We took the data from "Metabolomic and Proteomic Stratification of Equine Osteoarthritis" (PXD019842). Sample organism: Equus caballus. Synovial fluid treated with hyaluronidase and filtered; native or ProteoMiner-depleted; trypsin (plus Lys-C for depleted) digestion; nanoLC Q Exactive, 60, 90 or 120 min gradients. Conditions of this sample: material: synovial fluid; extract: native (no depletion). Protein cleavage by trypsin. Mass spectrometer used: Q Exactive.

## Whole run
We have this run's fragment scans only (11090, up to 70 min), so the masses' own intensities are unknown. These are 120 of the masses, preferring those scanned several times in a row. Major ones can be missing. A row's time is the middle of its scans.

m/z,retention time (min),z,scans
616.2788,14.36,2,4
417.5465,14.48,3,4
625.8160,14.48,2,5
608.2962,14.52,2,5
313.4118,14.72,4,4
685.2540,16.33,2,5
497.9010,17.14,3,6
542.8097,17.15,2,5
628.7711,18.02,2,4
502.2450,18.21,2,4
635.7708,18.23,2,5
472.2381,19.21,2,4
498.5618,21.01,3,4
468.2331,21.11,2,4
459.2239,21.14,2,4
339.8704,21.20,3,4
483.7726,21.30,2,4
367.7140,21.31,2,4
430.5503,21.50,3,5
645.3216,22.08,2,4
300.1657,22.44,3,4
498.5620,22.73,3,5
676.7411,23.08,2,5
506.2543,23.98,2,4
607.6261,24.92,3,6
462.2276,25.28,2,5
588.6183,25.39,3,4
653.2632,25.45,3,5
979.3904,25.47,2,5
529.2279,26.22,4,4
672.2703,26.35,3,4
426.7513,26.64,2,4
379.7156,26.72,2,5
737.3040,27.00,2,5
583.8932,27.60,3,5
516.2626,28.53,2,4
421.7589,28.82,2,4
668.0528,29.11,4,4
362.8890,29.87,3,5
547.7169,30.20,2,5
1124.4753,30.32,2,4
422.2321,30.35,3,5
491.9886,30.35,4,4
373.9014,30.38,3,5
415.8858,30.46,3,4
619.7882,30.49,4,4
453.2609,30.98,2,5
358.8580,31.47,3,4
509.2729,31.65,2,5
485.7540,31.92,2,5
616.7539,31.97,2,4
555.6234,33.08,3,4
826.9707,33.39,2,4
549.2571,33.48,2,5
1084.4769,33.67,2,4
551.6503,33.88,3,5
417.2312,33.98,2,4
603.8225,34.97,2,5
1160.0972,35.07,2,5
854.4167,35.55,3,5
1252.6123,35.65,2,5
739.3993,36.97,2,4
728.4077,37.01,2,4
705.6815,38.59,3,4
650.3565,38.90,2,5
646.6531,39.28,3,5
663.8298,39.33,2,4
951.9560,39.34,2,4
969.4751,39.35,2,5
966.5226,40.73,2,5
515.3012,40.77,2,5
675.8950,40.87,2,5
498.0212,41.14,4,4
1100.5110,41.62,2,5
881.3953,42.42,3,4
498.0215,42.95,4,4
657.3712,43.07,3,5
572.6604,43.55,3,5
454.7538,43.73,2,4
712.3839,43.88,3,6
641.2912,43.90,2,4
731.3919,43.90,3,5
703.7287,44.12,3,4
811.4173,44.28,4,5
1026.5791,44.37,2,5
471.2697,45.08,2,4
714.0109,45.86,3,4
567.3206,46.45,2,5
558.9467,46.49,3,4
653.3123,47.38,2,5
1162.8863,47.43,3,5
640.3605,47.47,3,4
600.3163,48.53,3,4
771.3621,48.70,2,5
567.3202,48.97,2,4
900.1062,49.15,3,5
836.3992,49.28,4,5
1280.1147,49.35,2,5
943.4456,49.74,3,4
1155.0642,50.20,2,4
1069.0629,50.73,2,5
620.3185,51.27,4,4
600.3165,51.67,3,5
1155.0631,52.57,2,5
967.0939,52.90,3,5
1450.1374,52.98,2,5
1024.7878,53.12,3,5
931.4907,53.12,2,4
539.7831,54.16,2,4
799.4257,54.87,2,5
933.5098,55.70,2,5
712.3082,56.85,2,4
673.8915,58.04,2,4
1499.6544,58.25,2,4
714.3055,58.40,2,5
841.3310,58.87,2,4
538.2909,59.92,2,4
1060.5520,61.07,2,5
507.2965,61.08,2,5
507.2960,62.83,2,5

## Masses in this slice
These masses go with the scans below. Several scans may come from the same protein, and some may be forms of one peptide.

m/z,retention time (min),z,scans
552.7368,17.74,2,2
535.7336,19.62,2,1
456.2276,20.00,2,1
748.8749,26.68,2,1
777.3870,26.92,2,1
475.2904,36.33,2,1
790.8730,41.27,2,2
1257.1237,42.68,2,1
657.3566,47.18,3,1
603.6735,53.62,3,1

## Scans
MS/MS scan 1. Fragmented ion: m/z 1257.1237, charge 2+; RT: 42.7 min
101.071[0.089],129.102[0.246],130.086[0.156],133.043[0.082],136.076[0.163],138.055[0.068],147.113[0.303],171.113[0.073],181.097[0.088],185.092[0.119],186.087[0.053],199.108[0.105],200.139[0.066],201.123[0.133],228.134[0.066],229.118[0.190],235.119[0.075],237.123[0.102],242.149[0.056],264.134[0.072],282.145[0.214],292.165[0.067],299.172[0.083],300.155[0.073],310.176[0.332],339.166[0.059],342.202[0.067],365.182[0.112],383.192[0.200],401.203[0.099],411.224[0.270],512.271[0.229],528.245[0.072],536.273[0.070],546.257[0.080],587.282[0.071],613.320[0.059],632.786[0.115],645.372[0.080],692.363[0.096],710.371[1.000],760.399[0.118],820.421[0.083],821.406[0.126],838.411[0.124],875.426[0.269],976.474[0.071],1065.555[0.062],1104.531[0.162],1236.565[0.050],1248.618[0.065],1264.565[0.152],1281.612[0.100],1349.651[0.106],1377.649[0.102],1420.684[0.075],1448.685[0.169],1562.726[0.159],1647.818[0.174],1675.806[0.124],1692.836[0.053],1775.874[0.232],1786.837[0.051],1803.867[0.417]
Peak labels: y1 = 147.113; y2 = 310.176; y3 = 411.224; y4 = 512.271; y5 = 613.320; y6 = 710.371; y9 = 1065.555; b2 = 229.118; b3 = 342.202; b5 = 645.372; b6 = 760.399; b7 = 875.426; b8 = 976.474; b9 = 1104.531; b10 = 1264.565; b10(2+) = 632.786; b11 = 1377.649; b12 = 1448.685; b13 = 1562.726; b14 = 1675.806; b14(2+) = 838.411; b15 = 1803.867; y1-18 = 129.102; y1-17 = 130.086; y2-18 = 292.165; y6-18 = 692.363; y7-18 = 820.421; y7-17 = 821.406; b15-17 = 1786.837; a2 = 201.123; a10 = 1236.565; a11 = 1349.651; a12 = 1420.684; a14 = 1647.818; a15 = 1775.874; p-17(2+) = 1248.618; PT-28 internal = 171.113; PT-18 internal = 181.097; AN internal = 186.087; PT internal = 199.108; NL-28 internal = 200.139; NL internal = 228.134; LQ internal = 242.149; PTT-18 internal = 282.145; LAN internal = 299.172; PTT internal = 300.155; PTTT internal = 401.203; imm Q = 101.071; imm C(cam) = 133.043; imm Y = 136.076
Putative peptide: DLLFRDDTQC[+57.0215]LANLQPTTTYK (confident)
Protein: Serotransferrin (TF, P27425)

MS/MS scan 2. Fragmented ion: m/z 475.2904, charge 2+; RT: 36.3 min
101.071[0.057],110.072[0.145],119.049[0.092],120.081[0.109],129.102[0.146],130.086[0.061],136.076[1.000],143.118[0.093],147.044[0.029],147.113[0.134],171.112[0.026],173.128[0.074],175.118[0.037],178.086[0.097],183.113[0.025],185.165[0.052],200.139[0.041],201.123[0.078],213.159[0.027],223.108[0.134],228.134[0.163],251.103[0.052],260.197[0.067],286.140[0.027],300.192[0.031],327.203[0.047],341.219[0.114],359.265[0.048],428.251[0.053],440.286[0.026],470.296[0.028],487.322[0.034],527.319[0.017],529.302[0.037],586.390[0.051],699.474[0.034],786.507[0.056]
Peak labels: y1 = 147.113; y2 = 260.197; y3 = 359.265; y4 = 487.322; y5 = 586.390; y6 = 699.474; y7 = 786.507; b2 = 251.103; y1-18 = 129.102; y1-17 = 130.086; y4-17 = 470.296; a2 = 223.108; SL-28 internal = 173.128; SL-18 internal = 183.113; LV-28 internal = 185.165; VQ-28 internal = 200.139; SL internal = 201.123; LV internal = 213.159; VQ internal = 228.134; SLV internal = 300.192; VQV internal = 327.203; LVQ internal = 341.219; SLVQ internal = 428.251; LVQV internal = 440.286; imm Q = 101.071; imm Y = 136.076
Putative peptide: YSLVQVIK (confident)
Protein: Fetuin B (FETUB, F6RRV1)

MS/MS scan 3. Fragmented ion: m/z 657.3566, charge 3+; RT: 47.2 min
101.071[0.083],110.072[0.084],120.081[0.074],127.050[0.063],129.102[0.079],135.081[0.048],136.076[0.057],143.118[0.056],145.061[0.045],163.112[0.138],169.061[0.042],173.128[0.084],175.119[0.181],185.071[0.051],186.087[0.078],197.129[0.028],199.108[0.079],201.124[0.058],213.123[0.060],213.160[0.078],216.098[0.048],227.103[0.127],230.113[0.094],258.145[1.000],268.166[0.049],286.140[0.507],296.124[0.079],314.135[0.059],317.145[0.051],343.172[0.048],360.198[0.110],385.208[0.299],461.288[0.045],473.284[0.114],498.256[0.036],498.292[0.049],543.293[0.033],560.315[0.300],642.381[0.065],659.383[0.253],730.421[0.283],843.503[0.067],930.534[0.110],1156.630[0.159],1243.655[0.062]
Peak labels: y1 = 175.119; y3 = 360.198; y4 = 473.284; y5 = 560.315; y6 = 659.383; y7 = 730.421; y8 = 843.503; y9 = 930.534; y11 = 1156.630; y12 = 1243.655; b3 = 286.140; b4 = 385.208; b5 = 498.292; y3-17 = 343.172; y5-17 = 543.293; a2 = 145.061; a3 = 258.145; SL-28 internal = 173.128; GQ internal = 186.087; PE-28 internal = 199.108; SL internal = 201.124; IV internal = 213.160; QS internal = 216.098; PE internal = 227.103; TQ internal = 230.113; SPE-18 internal = 296.124; SPE internal = 314.135; TQS internal = 317.145; PESLA internal = 498.256; imm Q = 101.071
Putative peptide: GDIVLTQSPESLAVSLGQR (confident)
Protein: Ig-like domain-containing protein (A0A9L0S2A5)

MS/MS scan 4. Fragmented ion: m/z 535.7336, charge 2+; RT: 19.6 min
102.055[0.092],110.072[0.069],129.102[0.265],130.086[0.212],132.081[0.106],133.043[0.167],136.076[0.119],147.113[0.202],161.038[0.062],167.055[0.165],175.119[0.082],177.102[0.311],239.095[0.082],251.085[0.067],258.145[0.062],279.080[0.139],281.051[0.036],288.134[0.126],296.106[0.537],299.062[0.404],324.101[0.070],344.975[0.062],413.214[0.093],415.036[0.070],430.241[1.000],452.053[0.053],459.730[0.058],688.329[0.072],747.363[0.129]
Peak labels: y1 = 175.119; y4 = 430.241; y7 = 747.363; b2 = 324.101; y4-17 = 413.214; a1 = 133.043; a2 = 296.106; imm Y = 136.076
Putative peptide: C[+57.0215]YTTDPGTR (possible)
Protein: Plasminogen (PLG, A0A9L0SQ87), if the peptide is right

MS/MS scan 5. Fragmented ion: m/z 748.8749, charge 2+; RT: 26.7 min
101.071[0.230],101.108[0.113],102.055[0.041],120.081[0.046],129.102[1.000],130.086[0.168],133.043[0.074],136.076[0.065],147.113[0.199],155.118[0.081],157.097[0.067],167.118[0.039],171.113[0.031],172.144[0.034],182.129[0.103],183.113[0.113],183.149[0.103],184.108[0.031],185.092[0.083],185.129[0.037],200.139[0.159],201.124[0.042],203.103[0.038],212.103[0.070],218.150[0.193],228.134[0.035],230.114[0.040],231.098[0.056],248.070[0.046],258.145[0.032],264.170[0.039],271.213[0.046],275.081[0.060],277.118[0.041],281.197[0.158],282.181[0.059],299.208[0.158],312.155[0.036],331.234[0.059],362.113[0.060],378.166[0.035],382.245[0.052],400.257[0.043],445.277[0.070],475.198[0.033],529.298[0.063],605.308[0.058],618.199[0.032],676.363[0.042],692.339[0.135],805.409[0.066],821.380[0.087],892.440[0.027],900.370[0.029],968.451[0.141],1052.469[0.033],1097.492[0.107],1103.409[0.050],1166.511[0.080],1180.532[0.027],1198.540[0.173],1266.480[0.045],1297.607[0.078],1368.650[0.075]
Peak labels: y1 = 147.113; y2 = 218.150; y3 = 331.234; y4 = 445.277; y5 = 605.308; y6 = 692.339; y7 = 821.380; y8 = 968.451; y9 = 1097.492; y10 = 1198.540; y11 = 1297.607; y12 = 1368.650; b2 = 200.139; b3 = 299.208; b4 = 400.257; b5 = 529.298; b6 = 676.363; b7 = 805.409; b8 = 892.440; b9 = 1052.469; b10 = 1166.511; y1-18 = 129.102; y1-17 = 130.086; y2-17 = 201.124; y10-18 = 1180.532; b2-18 = 182.129; b2-17 = 183.113; b3-18 = 281.197; b3-17 = 282.181; b4-18 = 382.245; a1 = 101.108; a2 = 172.144; a3 = 271.213; AV internal = 171.113; LA internal = 185.129; TE-28 internal = 203.103; NL internal = 228.134; TE internal = 231.098; SC[+57.0215] internal = 248.070; C[+57.0215]N internal = 275.081; EF internal = 277.118; SC[+57.0215]N internal = 362.113; TEF internal = 378.166; SC[+57.0215]NL internal = 475.198; imm E = 102.055; imm F = 120.081; imm C(cam) = 133.043
Putative peptide: KAVTEFESC[+57.0215]NLAK (confident)
Protein: a variant or close relative of Serotransferrin (TF, P27425)

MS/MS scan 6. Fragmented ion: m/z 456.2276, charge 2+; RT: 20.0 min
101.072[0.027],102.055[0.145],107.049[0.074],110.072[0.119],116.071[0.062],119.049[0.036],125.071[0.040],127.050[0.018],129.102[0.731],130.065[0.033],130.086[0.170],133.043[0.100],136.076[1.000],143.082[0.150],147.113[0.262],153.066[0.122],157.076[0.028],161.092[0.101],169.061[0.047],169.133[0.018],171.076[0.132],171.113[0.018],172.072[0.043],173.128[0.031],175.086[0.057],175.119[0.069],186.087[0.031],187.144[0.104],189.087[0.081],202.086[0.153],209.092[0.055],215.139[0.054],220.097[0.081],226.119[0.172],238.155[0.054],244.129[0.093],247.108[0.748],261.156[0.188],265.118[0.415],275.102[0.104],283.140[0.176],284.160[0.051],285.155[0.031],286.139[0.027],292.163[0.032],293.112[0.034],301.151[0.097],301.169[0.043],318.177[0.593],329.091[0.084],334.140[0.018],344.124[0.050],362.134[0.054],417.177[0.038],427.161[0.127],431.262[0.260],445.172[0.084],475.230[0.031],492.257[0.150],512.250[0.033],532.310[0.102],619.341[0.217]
Peak labels: y1 = 147.113; y2 = 261.156; y3 = 318.177; y4 = 431.262; y5 = 532.310; y6 = 619.341; b2 = 293.112; y1-18 = 129.102; y1-17 = 130.086; y2-17 = 244.129; y3-17 = 301.151; y6-18(2+) = 301.169; b2-18 = 275.102; b3-18 = 362.134; a1 = 102.055; a2 = 265.118; ST-28 internal = 161.092; ST-18 internal = 171.076; IG internal = 171.113; GN internal = 172.072; TI-28 internal = 187.144; ST internal = 189.087; TI internal = 215.139; IGN internal = 285.155; imm Y = 136.076
Putative peptide: EYSTIGNK (confident)
Protein: Lipocalin/cytosolic fatty-acid binding domain-containing protein (LOC100050100, A0A9L0RPN5)

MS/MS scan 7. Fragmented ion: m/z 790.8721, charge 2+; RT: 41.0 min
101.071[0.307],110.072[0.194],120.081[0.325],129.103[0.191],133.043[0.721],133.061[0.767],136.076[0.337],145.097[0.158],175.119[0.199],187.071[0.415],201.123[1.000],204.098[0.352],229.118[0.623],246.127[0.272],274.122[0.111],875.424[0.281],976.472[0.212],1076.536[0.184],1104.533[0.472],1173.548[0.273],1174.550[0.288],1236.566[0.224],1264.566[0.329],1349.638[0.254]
Compared with scan 1, this peptide measures about 932.50 Da lighter. Shared peaks include scan 1's b2, b7, b8, b9 and b10.
Peak labels: y1 = 133.061; y2 = 204.098; b2 = 229.118; b7 = 875.424; b8 = 976.472; b9 = 1104.533; b10 = 1264.566; y2-17 = 187.071; a2 = 201.123; a9 = 1076.536; a10 = 1236.566; C[+57.0215]L-28 internal = 246.127; C[+57.0215]L internal = 274.122; imm Q = 101.071; imm F = 120.081; imm C(cam) = 133.043
Putative peptide: DLLFRDDTQC[+57.0215]LAN (confident)
Protein: Serotransferrin (TF, P27425)

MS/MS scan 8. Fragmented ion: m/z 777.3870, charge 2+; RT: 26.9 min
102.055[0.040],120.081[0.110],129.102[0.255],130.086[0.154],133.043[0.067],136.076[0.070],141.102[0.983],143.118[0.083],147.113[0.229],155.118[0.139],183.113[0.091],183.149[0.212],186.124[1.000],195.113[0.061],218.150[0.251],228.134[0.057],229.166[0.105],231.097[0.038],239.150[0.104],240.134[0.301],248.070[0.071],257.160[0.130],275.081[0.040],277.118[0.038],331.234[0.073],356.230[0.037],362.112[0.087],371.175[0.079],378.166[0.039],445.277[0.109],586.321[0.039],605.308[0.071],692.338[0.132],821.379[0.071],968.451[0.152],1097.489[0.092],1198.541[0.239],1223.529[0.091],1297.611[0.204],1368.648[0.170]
Compared with scan 5, the neutral mass is about 57.02 Da heavier. Shared peaks include scan 5's y5, y6, y7, y8, y9, y10, y11 and y12. Moved by the same mass: that scan's b2 to 257.160, b3 to 356.230, b5 to 586.321, b10 to 1223.529.
Peak labels: y1 = 147.113; y2 = 218.150; y3 = 331.234; y4 = 445.277; y5 = 605.308; y6 = 692.338; y7 = 821.379; y8 = 968.451; y9 = 1097.489; y10 = 1198.541; y11 = 1297.611; y12 = 1368.648; b1 = 186.124; b2 = 257.160; b3 = 356.230; b5 = 586.321; b10 = 1223.529; y1-18 = 129.102; y1-17 = 130.086; b2-18 = 239.150; b2-17 = 240.134; a2 = 229.166; NL internal = 228.134; TE internal = 231.097; SC[+57.0215] internal = 248.070; C[+57.0215]N internal = 275.081; EF internal = 277.118; SC[+57.0215]N internal = 362.112; TEF internal = 378.166; imm E = 102.055; imm F = 120.081; imm C(cam) = 133.043
Putative peptide: [+57.0215]-KAVTEFESC[+57.0215]NLAK (likely); K[+57.0215]AVTEFESC[+57.0215]NLAK (unlikely)
Protein: a variant or close relative of Serotransferrin (TF, P27425)

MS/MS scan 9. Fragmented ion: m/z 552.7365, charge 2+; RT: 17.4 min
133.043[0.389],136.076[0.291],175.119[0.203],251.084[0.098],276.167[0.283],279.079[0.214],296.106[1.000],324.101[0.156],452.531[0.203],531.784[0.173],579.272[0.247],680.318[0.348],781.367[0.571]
Peak labels: y1 = 175.119; y2 = 276.167; y5 = 579.272; y6 = 680.318; y7 = 781.367; b2 = 324.101; a1 = 133.043; a2 = 296.106; imm Y = 136.076
Putative peptide: C[+57.0215]YTTSSETR (confident)
Protein: Plasminogen (PLG, A0A9L0SQ87)

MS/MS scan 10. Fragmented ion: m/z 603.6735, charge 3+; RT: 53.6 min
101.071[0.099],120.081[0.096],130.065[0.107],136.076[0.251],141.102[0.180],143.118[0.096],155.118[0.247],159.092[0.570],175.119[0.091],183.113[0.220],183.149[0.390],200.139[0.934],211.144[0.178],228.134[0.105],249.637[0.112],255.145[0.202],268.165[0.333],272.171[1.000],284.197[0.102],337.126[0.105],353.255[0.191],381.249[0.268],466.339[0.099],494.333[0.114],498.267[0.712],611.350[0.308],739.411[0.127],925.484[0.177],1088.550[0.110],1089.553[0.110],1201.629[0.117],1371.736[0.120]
Peak labels: y1 = 175.119; y2 = 272.171; y4 = 498.267; y4(2+) = 249.637; y5 = 611.350; y6 = 739.411; y7 = 925.484; y8 = 1088.550; y9 = 1201.629; y11 = 1371.736; b2 = 228.134; y2-17 = 255.145; a2 = 200.139; IP-28 internal = 183.149; IP internal = 211.144; PIG internal = 268.165; IGL internal = 284.197; IPIG internal = 381.249; PIGLL internal = 494.333; imm Q = 101.071; imm Y = 136.076; imm W = 159.092; y8+i = 1089.553
Putative peptide: NIPIGLLYWQLPEPR (confident)
Protein: Serotransferrin (TF, P27425)

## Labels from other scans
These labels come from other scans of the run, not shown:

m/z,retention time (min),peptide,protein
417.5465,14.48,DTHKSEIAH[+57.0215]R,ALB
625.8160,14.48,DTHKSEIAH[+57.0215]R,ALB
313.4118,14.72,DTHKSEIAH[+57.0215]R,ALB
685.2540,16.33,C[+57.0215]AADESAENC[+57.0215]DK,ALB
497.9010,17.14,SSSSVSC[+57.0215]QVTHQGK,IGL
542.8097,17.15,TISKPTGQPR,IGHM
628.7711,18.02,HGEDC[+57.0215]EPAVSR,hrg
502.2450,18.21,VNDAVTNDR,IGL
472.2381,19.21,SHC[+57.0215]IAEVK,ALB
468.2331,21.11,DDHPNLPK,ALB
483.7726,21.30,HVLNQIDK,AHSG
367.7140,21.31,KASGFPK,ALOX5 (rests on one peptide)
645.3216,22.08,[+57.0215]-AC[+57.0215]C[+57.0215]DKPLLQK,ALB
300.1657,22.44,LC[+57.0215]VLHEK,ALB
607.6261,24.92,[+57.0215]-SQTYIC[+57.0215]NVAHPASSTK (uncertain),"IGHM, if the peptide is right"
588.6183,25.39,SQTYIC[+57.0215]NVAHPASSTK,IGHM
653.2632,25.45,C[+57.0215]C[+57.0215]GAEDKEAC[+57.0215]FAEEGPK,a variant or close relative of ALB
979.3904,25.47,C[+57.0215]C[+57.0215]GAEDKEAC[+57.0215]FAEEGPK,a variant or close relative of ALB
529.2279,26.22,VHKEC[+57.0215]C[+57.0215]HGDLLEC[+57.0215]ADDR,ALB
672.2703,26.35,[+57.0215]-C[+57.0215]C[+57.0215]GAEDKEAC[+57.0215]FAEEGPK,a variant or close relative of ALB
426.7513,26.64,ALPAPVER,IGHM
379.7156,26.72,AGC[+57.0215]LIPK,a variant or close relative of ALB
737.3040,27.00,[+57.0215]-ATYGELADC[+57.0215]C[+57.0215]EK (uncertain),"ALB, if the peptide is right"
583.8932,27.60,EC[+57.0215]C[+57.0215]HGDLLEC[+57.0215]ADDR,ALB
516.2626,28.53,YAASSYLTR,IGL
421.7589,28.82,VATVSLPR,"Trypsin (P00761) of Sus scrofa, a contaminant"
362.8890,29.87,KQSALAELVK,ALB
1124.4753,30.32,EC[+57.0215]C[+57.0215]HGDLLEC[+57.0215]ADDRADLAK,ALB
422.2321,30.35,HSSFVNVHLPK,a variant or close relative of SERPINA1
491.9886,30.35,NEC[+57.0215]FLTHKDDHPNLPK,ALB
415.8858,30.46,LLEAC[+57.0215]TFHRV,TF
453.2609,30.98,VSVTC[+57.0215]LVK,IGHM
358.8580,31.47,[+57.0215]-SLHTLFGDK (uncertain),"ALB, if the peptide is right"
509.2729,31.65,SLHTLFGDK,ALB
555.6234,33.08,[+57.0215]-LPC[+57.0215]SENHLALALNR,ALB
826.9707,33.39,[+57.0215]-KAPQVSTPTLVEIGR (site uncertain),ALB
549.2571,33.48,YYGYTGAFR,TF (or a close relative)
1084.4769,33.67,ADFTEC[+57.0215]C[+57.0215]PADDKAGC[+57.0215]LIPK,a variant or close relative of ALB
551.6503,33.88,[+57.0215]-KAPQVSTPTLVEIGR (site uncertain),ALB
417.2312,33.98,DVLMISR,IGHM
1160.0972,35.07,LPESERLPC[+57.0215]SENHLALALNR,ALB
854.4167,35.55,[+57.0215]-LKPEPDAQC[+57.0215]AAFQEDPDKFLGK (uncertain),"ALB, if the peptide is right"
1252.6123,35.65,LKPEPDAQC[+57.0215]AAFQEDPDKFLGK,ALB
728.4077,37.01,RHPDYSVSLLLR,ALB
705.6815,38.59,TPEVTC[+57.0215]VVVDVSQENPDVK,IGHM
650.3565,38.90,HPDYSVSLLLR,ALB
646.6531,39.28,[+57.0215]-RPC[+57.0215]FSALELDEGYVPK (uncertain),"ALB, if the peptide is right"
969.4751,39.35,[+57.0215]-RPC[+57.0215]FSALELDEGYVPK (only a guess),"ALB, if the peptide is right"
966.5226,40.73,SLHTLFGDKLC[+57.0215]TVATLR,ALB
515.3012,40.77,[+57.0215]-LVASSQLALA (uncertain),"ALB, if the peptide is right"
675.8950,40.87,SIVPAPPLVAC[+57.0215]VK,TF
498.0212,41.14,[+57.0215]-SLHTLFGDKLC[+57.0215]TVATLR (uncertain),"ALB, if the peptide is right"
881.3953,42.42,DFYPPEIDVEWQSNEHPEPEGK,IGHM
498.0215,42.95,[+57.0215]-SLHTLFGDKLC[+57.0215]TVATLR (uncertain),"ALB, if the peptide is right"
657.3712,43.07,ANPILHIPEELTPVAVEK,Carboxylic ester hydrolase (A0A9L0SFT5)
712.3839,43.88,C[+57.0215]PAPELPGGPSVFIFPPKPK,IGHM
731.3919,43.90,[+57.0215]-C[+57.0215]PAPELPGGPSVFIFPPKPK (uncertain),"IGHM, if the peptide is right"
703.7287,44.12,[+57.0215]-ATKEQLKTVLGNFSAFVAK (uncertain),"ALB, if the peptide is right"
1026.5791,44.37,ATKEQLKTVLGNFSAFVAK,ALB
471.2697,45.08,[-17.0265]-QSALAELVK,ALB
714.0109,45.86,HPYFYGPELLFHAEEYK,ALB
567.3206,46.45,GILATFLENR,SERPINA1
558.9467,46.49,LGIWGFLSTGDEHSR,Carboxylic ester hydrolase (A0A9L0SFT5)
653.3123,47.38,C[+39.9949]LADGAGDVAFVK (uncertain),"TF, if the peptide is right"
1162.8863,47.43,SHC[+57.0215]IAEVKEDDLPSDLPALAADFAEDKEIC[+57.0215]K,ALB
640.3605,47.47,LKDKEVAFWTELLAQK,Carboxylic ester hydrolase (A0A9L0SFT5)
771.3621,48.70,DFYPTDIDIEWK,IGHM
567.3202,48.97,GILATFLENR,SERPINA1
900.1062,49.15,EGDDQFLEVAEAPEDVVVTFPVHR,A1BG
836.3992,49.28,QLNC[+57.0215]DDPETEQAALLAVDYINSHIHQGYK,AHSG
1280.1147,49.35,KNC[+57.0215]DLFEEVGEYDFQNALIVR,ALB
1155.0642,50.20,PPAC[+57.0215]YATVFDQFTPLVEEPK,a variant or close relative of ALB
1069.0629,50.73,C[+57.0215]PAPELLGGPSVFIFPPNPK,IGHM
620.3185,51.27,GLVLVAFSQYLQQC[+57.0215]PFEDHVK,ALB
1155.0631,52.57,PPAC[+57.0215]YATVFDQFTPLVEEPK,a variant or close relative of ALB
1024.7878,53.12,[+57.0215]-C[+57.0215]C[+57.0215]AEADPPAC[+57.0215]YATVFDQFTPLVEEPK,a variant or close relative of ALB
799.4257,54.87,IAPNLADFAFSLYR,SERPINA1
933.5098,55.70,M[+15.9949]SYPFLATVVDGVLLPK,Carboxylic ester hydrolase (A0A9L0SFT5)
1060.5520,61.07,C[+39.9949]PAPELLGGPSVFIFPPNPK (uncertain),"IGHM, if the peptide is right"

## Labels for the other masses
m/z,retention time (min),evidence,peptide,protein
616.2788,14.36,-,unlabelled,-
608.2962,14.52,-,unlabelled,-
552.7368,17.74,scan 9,C[+57.0215]YTTSSETR,PLG
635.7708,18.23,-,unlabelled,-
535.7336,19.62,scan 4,C[+57.0215]YTTDPGTR (uncertain),"PLG, if the peptide is right"
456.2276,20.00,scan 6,EYSTIGNK,Lipocalin/cytosolic fatty-acid binding domain-containing protein (A0A9L0RPN5)
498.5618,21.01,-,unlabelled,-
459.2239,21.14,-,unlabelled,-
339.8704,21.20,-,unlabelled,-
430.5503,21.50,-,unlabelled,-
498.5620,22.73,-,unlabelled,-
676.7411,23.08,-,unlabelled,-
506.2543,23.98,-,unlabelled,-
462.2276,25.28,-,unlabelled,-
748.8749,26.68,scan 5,KAVTEFESC[+57.0215]NLAK,a variant or close relative of TF
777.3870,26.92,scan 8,[+57.0215]-KAVTEFESC[+57.0215]NLAK (site uncertain),a variant or close relative of TF
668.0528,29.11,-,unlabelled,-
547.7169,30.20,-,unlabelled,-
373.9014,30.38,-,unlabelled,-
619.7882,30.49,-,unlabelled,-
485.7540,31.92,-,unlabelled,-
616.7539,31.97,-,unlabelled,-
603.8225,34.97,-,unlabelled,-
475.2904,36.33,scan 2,YSLVQVIK,FETUB
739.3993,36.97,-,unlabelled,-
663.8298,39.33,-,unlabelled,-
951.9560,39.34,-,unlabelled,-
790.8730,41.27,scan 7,DLLFRDDTQC[+57.0215]LAN,TF
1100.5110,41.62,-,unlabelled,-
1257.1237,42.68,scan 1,DLLFRDDTQC[+57.0215]LANLQPTTTYK,TF
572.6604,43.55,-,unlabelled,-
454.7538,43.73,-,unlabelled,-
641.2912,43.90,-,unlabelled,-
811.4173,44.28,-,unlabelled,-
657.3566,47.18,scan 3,GDIVLTQSPESLAVSLGQR,Ig-like domain-containing protein (A0A9L0S2A5)
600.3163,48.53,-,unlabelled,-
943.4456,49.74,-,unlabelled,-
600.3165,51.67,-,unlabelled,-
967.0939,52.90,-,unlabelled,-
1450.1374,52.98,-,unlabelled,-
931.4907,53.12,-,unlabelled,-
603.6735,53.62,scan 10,NIPIGLLYWQLPEPR,TF
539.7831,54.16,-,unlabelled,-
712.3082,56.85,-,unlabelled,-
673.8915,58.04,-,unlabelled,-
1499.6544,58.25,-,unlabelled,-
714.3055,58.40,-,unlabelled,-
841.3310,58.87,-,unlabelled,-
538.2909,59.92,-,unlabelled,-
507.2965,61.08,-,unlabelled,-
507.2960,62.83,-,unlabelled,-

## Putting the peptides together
- Scans 1, 5, 7, 8 and 10: 4 peptides of Serotransferrin (TF, P27425) or of its close relatives.